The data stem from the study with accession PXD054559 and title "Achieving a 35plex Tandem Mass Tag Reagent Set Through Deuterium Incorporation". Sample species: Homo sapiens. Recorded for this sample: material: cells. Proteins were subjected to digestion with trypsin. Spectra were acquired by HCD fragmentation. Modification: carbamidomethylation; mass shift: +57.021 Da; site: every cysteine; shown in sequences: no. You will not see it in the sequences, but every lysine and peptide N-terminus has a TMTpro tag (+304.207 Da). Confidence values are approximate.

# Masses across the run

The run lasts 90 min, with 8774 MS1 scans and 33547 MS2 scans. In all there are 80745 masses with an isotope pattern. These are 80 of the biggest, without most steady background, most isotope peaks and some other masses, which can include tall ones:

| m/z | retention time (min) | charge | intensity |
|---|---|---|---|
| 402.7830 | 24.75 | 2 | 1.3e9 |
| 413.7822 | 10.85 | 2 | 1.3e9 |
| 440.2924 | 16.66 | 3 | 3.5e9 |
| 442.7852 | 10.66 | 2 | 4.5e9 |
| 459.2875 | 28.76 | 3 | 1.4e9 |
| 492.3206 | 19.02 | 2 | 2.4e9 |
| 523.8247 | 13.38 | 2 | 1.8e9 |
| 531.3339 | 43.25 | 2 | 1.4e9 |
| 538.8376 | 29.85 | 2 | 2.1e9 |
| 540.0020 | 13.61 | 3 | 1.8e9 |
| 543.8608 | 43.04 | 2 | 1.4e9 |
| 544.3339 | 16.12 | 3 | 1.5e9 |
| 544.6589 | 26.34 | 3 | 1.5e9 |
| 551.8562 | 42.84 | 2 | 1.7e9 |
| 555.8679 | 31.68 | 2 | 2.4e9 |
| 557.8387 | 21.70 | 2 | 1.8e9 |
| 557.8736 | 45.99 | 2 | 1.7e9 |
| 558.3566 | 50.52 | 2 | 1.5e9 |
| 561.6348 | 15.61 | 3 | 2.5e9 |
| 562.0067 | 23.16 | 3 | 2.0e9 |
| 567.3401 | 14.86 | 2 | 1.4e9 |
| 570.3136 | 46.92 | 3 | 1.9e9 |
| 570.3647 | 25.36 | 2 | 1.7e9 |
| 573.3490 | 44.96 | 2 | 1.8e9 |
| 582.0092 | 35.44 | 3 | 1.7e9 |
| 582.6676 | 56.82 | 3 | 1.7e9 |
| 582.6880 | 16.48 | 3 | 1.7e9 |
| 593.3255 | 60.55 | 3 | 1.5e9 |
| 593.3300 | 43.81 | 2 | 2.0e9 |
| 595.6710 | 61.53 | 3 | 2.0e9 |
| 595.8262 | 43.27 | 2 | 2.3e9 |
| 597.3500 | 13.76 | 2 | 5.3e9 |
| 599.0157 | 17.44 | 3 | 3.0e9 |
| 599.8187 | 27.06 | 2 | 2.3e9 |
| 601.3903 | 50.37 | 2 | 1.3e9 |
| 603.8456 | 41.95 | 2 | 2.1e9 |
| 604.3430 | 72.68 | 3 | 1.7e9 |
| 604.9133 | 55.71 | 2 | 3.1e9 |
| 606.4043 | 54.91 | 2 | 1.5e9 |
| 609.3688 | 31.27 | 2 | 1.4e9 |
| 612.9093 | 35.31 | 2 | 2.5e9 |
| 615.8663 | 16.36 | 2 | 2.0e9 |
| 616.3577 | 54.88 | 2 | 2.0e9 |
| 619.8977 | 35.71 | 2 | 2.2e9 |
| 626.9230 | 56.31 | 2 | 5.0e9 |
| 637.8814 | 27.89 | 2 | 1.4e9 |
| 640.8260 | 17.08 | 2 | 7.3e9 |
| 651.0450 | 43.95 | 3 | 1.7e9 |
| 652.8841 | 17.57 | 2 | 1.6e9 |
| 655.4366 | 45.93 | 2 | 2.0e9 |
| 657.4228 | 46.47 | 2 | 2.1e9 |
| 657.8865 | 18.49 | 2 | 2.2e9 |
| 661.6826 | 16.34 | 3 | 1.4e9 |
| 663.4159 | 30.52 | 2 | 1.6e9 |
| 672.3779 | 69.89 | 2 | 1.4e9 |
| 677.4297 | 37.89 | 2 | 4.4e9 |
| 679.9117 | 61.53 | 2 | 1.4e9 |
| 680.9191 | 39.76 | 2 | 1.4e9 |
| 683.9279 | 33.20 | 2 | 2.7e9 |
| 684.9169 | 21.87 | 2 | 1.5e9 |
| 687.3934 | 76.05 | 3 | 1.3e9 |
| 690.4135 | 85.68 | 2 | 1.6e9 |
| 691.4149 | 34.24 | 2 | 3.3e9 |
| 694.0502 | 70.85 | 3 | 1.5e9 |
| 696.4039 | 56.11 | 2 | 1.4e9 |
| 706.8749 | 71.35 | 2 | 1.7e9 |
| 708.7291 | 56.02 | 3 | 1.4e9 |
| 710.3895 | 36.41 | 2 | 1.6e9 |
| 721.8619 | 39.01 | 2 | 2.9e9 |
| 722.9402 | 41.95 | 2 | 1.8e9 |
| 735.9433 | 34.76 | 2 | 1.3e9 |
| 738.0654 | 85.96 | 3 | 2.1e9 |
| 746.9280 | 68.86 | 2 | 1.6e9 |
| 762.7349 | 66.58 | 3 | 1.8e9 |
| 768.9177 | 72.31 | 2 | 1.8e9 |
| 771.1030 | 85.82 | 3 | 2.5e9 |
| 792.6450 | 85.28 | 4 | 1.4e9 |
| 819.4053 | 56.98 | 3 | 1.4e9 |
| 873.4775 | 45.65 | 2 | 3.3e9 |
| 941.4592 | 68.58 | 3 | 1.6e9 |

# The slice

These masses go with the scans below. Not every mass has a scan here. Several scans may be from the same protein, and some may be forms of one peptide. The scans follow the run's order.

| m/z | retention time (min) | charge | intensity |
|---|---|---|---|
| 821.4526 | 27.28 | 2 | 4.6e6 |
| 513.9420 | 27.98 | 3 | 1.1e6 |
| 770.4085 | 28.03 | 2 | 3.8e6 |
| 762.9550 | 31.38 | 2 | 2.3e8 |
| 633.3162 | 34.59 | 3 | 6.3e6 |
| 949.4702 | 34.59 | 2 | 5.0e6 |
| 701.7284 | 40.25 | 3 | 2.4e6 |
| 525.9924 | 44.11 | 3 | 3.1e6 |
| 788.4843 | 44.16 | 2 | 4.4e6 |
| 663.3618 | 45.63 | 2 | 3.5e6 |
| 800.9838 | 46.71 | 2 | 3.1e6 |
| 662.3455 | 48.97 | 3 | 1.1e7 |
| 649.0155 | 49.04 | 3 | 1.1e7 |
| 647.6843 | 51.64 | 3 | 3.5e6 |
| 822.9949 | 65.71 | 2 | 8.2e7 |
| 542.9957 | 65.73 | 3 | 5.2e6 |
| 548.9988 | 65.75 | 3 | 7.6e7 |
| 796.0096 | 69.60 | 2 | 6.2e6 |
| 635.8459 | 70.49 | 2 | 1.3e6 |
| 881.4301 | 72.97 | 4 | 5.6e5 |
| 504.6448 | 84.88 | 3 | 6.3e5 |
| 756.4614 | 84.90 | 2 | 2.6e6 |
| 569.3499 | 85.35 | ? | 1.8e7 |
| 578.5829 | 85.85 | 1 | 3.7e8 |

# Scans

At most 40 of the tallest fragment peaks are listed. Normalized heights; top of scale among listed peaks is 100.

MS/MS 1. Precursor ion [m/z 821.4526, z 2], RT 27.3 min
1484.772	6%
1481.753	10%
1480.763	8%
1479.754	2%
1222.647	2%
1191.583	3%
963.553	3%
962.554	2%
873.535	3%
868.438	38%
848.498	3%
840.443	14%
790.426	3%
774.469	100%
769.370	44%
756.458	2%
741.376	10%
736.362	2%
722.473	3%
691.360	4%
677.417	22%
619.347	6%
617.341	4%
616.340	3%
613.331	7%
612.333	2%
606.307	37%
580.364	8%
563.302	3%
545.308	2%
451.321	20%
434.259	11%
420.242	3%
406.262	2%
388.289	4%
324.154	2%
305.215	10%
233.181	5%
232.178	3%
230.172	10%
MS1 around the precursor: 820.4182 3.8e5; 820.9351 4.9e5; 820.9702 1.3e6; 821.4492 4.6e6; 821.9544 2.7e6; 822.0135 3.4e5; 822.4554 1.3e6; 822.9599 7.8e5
First choice: EGDYVPPEK (99%)
From: Pescadillo homolog (PES1, O00541)
Marked peaks: {"451.321": "y1", "580.364": "y2", "677.417": "y3", "774.469": "y4", "873.535": "y5", "434.259": "b1", "606.307": "b3", "769.370": "b4", "868.438": "b5", "1191.583": "b8", "756.458": "y4-H2O", "406.262": "a1", "741.376": "a4", "840.443": "a5", "324.154": "int. PPE", "305.215": "tag ion"}

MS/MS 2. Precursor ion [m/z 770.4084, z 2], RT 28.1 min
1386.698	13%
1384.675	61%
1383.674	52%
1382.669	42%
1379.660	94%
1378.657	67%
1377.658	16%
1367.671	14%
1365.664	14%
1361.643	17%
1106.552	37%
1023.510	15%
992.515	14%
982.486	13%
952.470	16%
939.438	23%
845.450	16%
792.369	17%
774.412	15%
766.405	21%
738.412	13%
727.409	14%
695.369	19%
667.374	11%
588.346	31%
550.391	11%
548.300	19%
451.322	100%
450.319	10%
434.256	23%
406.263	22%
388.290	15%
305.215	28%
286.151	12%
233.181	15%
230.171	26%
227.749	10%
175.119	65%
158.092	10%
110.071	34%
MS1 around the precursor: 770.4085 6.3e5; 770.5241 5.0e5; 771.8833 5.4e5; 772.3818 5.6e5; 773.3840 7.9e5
First choice: ENFAGEATLQR (99%)
From: Apolipoprotein B-100 (APOB, P04114)
Marked peaks: {"175.119": "y1", "588.346": "y5", "774.412": "y7", "845.450": "y8", "992.515": "y9", "1106.552": "y10", "434.256": "b1", "548.300": "b2", "695.369": "b3", "766.405": "b4", "952.470": "b6", "1023.510": "b7", "158.092": "y1-NH3", "286.151": "y2-NH3", "406.263": "a1", "667.374": "a3", "738.412": "a4", "305.215": "tag ion"}

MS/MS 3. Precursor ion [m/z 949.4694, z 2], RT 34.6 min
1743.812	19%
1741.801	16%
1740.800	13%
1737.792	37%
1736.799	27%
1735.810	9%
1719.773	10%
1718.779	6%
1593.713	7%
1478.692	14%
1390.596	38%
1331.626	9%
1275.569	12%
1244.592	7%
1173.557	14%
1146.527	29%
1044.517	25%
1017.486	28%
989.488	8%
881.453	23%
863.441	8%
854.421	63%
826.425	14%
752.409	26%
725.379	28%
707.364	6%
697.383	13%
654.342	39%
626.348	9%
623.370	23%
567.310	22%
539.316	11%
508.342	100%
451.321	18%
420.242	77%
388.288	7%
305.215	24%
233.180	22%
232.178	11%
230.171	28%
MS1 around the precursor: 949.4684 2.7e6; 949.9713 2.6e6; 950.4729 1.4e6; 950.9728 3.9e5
First choice: DFSAEYEEDGK (99%)
From: Apolipoprotein B-100 (APOB, P04114)
Marked peaks: {"451.321": "y1", "508.342": "y2", "623.370": "y3", "752.409": "y4", "881.453": "y5", "1044.517": "y6", "1173.557": "y7", "1244.592": "y8", "1331.626": "y9", "1478.692": "y10", "420.242": "b1", "567.310": "b2", "654.342": "b3", "725.379": "b4", "854.421": "b5", "1017.486": "b6", "1146.527": "b7", "1275.569": "b8", "1390.596": "b9", "863.441": "y5-H2O", "707.364": "b4-H2O", "539.316": "a2", "626.348": "a3", "697.383": "a4", "826.425": "a5", "989.488": "a6", "305.215": "tag ion"}

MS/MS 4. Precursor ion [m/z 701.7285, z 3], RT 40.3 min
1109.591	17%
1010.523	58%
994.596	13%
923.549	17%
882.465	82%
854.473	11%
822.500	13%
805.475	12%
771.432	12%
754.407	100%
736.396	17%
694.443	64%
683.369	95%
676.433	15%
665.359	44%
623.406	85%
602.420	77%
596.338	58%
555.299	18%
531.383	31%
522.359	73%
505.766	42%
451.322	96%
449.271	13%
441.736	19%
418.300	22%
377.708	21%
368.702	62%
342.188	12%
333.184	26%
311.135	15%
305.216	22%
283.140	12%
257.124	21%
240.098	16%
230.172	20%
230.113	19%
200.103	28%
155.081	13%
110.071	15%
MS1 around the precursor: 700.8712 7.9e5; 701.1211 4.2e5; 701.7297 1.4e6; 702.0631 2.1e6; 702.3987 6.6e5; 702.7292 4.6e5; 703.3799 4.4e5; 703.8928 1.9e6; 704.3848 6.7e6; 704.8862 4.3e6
First choice: SGFSAQQVATQATAK (99%)
From: Aryl hydrocarbon receptor nuclear translocator (ARNT, P27540)
Marked peaks: {"451.322": "y1", "522.359": "y2", "623.406": "y3", "694.443": "y4", "822.500": "y5", "923.549": "y6", "994.596": "y7", "449.271": "b2", "596.338": "b3", "683.369": "b4", "754.407": "b5", "882.465": "b6", "1010.523": "b7", "1109.591": "b8", "676.433": "y4-H2O", "805.475": "y5-NH3", "665.359": "b4-H2O", "736.396": "b5-H2O", "854.473": "a6", "200.103": "int. AQ", "230.113": "int. TQ", "257.124": "int. QQ", "305.216": "tag ion"}

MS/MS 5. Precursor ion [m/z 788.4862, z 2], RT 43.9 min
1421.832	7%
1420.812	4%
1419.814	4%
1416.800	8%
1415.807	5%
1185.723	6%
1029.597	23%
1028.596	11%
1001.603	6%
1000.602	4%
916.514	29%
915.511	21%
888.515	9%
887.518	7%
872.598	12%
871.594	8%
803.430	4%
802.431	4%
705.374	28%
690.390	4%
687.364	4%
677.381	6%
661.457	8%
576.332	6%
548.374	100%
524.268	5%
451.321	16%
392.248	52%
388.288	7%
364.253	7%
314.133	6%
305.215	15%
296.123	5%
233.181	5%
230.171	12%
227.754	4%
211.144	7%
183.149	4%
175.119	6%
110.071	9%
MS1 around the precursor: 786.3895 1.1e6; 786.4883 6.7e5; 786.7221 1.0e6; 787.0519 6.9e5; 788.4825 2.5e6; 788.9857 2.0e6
First choice: SPSEPLIPK (99%)
From: Cell division control protein 6 homolog (CDC6, Q99741)
Marked peaks: {"451.321": "y1", "548.374": "y2", "661.457": "y3", "871.594": "y5", "392.248": "b1", "576.332": "b3", "705.374": "b4", "802.431": "b5", "915.511": "b6", "1028.596": "b7", "687.364": "b4-H2O", "364.253": "a1", "677.381": "a4", "887.518": "a6", "1000.602": "a7", "183.149": "int. PL-CO", "211.144": "int. PL", "296.123": "int. PSE-H2O", "314.133": "int. PSE", "524.268": "int. PSEPL", "305.215": "tag ion"}

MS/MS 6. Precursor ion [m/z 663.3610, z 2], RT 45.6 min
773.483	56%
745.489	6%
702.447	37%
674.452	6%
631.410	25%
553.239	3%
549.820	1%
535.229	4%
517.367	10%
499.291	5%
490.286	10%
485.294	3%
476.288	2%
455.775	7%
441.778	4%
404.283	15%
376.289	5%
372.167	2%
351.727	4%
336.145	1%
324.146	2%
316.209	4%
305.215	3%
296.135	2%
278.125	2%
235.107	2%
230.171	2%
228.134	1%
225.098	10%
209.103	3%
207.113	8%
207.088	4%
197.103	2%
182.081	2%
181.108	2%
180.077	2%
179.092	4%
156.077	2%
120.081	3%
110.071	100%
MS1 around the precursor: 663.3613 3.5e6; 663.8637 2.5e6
First choice: VINAAHSFY (99%)
From: GMP synthase [glutamine-hydrolyzing] (GMPS, P49915)
Marked peaks: {"182.081": "y1", "553.239": "y4", "404.283": "b1", "517.367": "b2", "631.410": "b3", "702.447": "b4", "773.483": "b5", "455.775": "b6^2", "499.291": "b7^2", "535.229": "y4-H2O", "490.286": "b7-H2O^2", "376.289": "a1", "674.452": "a4", "745.489": "a5", "181.108": "int. AH-CO", "197.103": "int. HS-CO", "207.088": "int. HS-H2O", "207.113": "int. SF-CO", "209.103": "int. AH", "225.098": "int. HS", "228.134": "int. IN", "235.107": "int. SF", "278.125": "int. AHS-H2O", "296.135": "int. AHS", "372.167": "int. HSF", "110.071": "immonium H", "120.081": "immonium F", "305.215": "tag ion"}

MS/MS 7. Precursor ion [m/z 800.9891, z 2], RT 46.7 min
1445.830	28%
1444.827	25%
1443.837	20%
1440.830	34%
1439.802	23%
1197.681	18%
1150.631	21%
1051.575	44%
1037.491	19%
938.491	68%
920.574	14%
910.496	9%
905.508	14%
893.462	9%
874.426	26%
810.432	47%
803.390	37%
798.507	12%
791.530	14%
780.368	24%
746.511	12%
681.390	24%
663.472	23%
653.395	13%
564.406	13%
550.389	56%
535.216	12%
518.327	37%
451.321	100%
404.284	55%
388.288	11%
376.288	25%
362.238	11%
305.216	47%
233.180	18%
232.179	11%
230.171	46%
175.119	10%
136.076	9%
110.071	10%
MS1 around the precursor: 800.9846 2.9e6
First choice: VNYEQIVK (90%)
From: Max-like protein X (MLX, Q9UH92)
Marked peaks: {"451.321": "y1", "550.389": "y2", "663.472": "y3", "791.530": "y4", "920.574": "y5", "1197.681": "y7", "404.284": "b1", "518.327": "b2", "681.390": "b3", "810.432": "b4", "938.491": "b5", "1051.575": "b6", "376.288": "a1", "653.395": "a3", "910.496": "a5", "535.216": "int. NYEQ", "136.076": "immonium Y", "305.216": "tag ion"}

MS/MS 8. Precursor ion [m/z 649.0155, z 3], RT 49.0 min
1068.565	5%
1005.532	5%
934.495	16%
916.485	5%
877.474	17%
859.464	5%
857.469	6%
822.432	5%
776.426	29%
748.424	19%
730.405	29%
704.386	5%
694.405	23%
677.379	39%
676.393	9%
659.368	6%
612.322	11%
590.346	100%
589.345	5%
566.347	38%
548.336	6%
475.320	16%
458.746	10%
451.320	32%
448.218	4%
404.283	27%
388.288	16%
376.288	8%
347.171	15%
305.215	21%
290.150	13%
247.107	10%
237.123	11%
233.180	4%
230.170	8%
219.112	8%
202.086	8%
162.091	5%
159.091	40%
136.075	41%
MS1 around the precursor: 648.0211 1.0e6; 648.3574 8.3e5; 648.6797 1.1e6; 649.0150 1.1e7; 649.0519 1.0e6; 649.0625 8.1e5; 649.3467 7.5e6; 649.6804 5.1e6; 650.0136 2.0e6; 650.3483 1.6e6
First choice: VADWTGAT[Dehydrated]YQDK (90%)
From: Eukaryotic translation initiation factor 3 subunit D (EIF3D, O15371)
Marked peaks: {"451.320": "y1", "566.347": "y2", "694.405": "y3", "857.469": "y4", "1068.565": "y7", "404.283": "b1", "475.320": "b2", "590.346": "b3", "776.426": "b4", "877.474": "b5", "934.495": "b6", "1005.532": "b7", "548.336": "y2-H2O", "676.393": "y3-H2O", "677.379": "y3-NH3", "859.464": "b5-H2O", "916.485": "b6-H2O", "376.288": "a1", "219.112": "int. T[Dehydrated]Y-CO", "247.107": "int. T[Dehydrated]Y", "136.075": "immonium Y", "159.091": "immonium W", "305.215": "tag ion"}

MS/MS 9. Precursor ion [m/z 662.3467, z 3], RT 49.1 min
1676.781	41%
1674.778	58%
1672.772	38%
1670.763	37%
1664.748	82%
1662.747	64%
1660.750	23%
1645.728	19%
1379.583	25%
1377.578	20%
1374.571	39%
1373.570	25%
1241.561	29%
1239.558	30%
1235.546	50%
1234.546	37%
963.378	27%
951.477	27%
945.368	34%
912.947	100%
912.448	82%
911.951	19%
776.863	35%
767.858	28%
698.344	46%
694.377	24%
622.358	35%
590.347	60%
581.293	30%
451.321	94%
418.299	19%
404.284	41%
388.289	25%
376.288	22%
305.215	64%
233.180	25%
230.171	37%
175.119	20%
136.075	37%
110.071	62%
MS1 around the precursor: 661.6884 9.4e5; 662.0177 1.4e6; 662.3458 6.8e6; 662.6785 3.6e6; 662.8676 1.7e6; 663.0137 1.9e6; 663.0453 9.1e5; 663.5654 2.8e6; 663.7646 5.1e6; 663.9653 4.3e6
First choice: no reliable match

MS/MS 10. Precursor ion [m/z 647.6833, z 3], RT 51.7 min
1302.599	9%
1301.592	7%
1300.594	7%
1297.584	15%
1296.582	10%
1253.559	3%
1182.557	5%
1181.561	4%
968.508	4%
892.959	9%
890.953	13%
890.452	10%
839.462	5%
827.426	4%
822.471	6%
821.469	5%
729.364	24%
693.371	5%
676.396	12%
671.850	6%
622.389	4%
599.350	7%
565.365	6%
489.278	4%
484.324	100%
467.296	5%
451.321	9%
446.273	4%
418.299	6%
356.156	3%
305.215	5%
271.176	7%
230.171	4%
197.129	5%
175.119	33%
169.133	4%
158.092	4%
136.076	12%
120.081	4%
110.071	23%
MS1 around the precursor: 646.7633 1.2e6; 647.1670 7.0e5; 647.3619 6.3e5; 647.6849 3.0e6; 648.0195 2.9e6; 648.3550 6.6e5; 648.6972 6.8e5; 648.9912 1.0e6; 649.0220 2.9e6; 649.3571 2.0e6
First choice: IFHTVTTTDDPVIR, carrying a sodium ion in place of a proton (+21.982 Da) at an undetermined site (40%)
From: Eukaryotic translation initiation factor 3 subunit D (EIF3D, O15371), if the peptide is right
Marked peaks: {"175.119": "y1", "484.324": "y4", "599.350": "y5", "418.299": "b1", "565.365": "b2", "671.850": "b9^2", "729.364": "b10^2", "827.426": "b12^2", "158.092": "y1-NH3", "271.176": "y2-NH3", "467.296": "y4-NH3", "169.133": "int. PV-CO", "197.129": "int. PV", "110.071": "immonium H", "120.081": "immonium F", "305.215": "tag ion"}

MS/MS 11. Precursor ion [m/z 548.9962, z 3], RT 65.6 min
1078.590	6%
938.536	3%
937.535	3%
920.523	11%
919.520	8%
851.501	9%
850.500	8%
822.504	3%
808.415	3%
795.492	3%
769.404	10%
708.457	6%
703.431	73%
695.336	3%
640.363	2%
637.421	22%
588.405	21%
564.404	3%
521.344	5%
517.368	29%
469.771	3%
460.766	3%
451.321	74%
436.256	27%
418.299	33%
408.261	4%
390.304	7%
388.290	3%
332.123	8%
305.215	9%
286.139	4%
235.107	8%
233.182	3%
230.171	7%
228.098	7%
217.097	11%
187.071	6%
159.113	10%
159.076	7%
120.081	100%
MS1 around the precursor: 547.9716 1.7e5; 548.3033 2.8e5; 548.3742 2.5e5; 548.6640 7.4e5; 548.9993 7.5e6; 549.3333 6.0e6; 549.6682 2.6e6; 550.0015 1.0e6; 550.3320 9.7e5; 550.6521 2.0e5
First choice: IVADFSASVK (90%)
From: GMP synthase [glutamine-hydrolyzing] (GMPS, P49915)
Marked peaks: {"451.321": "y1", "637.421": "y3", "708.457": "y4", "795.492": "y5", "418.299": "b1", "517.368": "b2", "588.405": "b3", "703.431": "b4", "850.500": "b5", "937.535": "b6", "919.520": "b6-H2O", "390.304": "a1", "822.504": "a5", "159.076": "int. SA", "187.071": "int. AD", "217.097": "int. FS-H2O", "235.107": "int. FS", "286.139": "int. VAD", "120.081": "immonium F", "305.215": "tag ion", "938.536": "b6+i"}

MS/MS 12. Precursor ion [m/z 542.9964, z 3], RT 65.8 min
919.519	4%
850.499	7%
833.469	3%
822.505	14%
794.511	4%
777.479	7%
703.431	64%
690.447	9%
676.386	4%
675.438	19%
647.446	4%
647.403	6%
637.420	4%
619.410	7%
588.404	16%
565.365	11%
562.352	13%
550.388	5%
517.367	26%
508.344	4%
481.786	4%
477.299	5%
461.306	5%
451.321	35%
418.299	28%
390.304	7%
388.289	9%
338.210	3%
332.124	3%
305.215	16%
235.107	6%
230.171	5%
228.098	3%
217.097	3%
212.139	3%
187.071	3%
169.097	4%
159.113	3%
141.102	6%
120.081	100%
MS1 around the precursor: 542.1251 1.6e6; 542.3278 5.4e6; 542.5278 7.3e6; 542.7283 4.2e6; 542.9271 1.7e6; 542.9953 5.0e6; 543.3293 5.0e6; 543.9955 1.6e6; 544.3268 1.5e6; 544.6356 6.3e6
Relative to scan 11, this peptide measures about 18.00 Da lighter. Recurring here: that scan's b1, b2, b3, b4, b5 and y1. Shifted by that mass: scan 11's y3 to 619.410, y4 to 690.447, y5 to 777.479.
First choice: IVADFSAS[Dehydrated]VK (50%) / IVADFS[Dehydrated]ASVK (35%)
These differ only in where the modification sits.
From: GMP synthase [glutamine-hydrolyzing] (GMPS, P49915)
Marked peaks for the first candidate: {"451.321": "y1", "550.388": "y2", "619.410": "y3", "690.447": "y4", "777.479": "y5", "418.299": "b1", "517.367": "b2", "588.404": "b3", "703.431": "b4", "850.499": "b5", "919.519": "b6-H2O", "390.304": "a1", "675.438": "a4", "822.505": "a5", "141.102": "int. S[Dehydrated]V-CO", "169.097": "int. S[Dehydrated]V", "187.071": "int. AD", "217.097": "int. FS-H2O", "228.098": "int. SAS[Dehydrated]", "235.107": "int. FS", "120.081": "immonium F", "305.215": "tag ion"}

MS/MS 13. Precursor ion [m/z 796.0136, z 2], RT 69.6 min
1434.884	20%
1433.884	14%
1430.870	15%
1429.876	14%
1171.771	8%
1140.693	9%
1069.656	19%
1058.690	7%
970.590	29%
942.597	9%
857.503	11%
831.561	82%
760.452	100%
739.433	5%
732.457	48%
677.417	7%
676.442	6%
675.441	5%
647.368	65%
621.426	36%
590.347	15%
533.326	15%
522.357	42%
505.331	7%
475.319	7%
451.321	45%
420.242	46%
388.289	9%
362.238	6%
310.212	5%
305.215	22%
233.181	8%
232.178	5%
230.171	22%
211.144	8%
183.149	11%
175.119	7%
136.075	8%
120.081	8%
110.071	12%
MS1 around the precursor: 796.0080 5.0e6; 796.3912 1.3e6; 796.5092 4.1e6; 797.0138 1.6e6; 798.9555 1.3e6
First choice: DLGGLPIVAK (90%)
From: Armadillo repeat-containing X-linked protein 3 (ARMCX3, Q9UH62)
Marked peaks: {"451.321": "y1", "522.357": "y2", "621.426": "y3", "831.561": "y5", "1058.690": "y8", "1171.771": "y9", "420.242": "b1", "533.326": "b2", "590.347": "b3", "647.368": "b4", "760.452": "b5", "857.503": "b6", "970.590": "b7", "1069.656": "b8", "1140.693": "b9", "505.331": "a2", "732.457": "a5", "942.597": "a7", "183.149": "int. LP-CO", "211.144": "int. LP", "310.212": "int. PIV", "305.215": "tag ion"}

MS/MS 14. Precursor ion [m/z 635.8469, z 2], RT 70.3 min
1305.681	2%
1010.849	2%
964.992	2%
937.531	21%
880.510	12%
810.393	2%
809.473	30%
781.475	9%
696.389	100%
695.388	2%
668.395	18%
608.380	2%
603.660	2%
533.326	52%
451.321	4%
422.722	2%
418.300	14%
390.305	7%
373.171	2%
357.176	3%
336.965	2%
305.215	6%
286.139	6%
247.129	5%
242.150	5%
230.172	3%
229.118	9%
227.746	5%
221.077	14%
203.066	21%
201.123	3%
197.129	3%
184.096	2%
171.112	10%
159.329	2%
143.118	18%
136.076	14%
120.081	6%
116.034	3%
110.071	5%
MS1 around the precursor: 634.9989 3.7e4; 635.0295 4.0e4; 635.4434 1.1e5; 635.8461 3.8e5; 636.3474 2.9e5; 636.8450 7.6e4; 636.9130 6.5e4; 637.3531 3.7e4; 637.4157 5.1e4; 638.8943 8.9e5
First choice: IDYIAGLDS (99%)
From: Adenine phosphoribosyltransferase (APRT, P07741)
Marked peaks: {"221.077": "y2", "418.300": "b1", "533.326": "b2", "696.389": "b3", "809.473": "b4", "880.510": "b5", "937.531": "b6", "203.066": "y2-H2O", "373.171": "y4-H2O", "390.305": "a1", "668.395": "a3", "781.475": "a4", "143.118": "int. GL-CO", "171.112": "int. GL", "201.123": "int. LD-CO", "229.118": "int. LD", "242.150": "int. IAG", "286.139": "int. GLD", "357.176": "int. AGLD", "136.076": "immonium Y", "305.215": "tag ion"}

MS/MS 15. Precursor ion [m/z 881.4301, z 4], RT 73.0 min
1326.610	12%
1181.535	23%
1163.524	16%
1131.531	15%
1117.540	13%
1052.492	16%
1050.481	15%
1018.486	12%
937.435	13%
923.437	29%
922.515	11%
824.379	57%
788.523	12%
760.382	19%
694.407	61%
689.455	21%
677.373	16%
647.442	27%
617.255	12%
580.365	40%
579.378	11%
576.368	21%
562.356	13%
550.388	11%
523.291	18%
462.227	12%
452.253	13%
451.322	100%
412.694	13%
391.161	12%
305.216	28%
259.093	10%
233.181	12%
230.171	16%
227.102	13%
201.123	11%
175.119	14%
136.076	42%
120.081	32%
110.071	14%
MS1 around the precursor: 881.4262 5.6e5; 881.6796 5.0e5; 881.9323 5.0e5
First choice: M[Oxidation]AADDVEEYMIERPEPEFQDLNEK (99%)
From: Programmed cell death protein 10 (PDCD10, Q9BUL8)
Marked peaks: {"451.322": "y1", "580.365": "y2", "694.407": "y3", "922.515": "y5", "452.253": "b1", "523.291": "b2", "824.379": "b5", "1052.492": "b7", "1181.535": "b8", "937.435": "b13^2", "1050.481": "b15^2", "1163.524": "b17^2", "562.356": "y2-H2O", "677.373": "y3-NH3", "760.382": "b5-CH4SO", "1117.540": "b8-CH4SO", "227.102": "int. PE", "259.093": "int. EE", "391.161": "int. FQD", "617.255": "int. PEFQD", "120.081": "immonium F", "136.076": "immonium Y", "305.216": "tag ion"}

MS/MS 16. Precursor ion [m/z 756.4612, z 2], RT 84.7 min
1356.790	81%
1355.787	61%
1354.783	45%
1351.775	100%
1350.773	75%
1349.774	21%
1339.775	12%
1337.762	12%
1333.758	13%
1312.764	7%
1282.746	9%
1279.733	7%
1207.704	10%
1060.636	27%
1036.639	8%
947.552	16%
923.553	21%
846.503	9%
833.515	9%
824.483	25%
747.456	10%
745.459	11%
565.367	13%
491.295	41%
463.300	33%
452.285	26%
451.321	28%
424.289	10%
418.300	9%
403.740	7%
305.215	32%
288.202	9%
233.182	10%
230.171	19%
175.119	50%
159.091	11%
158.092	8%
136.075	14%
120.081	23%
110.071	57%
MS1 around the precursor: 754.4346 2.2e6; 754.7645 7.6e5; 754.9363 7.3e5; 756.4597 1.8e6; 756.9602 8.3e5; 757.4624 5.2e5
First choice: FLTTGVLSTLR (99%)
From: GMP synthase [glutamine-hydrolyzing] (GMPS, P49915)
Marked peaks: {"175.119": "y1", "288.202": "y2", "745.459": "y7", "846.503": "y8", "947.552": "y9", "1060.636": "y10", "452.285": "b1", "565.367": "b2", "824.483": "b5", "923.553": "b6", "1036.639": "b7", "158.092": "y1-NH3", "424.289": "a1", "747.456": "precursor-H2O^2", "120.081": "immonium F", "305.215": "tag ion"}

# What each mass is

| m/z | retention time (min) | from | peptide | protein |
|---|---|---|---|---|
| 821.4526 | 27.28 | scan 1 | EGDYVPPEK | PES1 |
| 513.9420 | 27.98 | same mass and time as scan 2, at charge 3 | ENFAGEATLQR | APOB |
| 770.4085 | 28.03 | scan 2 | ENFAGEATLQR | APOB |
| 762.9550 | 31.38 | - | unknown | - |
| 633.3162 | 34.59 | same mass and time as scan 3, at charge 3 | DFSAEYEEDGK | APOB |
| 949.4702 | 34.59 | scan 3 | DFSAEYEEDGK | APOB |
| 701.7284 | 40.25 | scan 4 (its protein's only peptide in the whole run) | SGFSAQQVATQATAK | ARNT (rests on one peptide) |
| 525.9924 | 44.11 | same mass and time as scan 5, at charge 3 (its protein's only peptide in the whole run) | SPSEPLIPK | CDC6 (rests on one peptide) |
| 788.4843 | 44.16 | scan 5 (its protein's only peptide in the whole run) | SPSEPLIPK | CDC6 (rests on one peptide) |
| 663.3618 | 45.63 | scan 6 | VINAAHSFY | GMPS |
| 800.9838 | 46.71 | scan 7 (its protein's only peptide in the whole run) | VNYEQIVK | MLX (rests on one peptide) |
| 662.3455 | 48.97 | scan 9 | unknown | - |
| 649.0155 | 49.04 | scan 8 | VADWTGAT[Dehydrated]YQDK | EIF3D |
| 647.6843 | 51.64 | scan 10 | IFHTVTTTDDPVIR with a sodium ion in place of a proton (+21.982 Da) (unlocalised) (only a guess) | EIF3D, if the peptide is right |
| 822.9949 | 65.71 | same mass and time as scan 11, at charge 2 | IVADFSASVK | GMPS |
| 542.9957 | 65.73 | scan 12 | IVADFSAS[Dehydrated]VK (site uncertain) | GMPS |
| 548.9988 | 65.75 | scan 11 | IVADFSASVK | GMPS |
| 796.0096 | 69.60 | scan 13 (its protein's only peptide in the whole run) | DLGGLPIVAK | ARMCX3 (rests on one peptide) |
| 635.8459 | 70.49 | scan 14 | IDYIAGLDS | APRT |
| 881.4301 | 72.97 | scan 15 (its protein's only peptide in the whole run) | M[Oxidation]AADDVEEYMIERPEPEFQDLNEK | PDCD10 (rests on one peptide) |
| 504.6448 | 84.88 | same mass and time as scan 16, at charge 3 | FLTTGVLSTLR | GMPS |
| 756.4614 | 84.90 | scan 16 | FLTTGVLSTLR | GMPS |
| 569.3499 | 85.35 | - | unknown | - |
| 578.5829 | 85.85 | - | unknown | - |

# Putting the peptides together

- Scans 2 and 3: 2 peptides of Apolipoprotein B-100 (APOB, P04114). These scans cover residues 3548-3558 and 3953-3963 of its 4563 residues.
- Scans 6, 11, 12 and 16: 3 peptides of GMP synthase [glutamine-hydrolyzing] (GMPS, P49915). These scans cover residues 296-304, 468-477 and 579-589 of its 693 residues.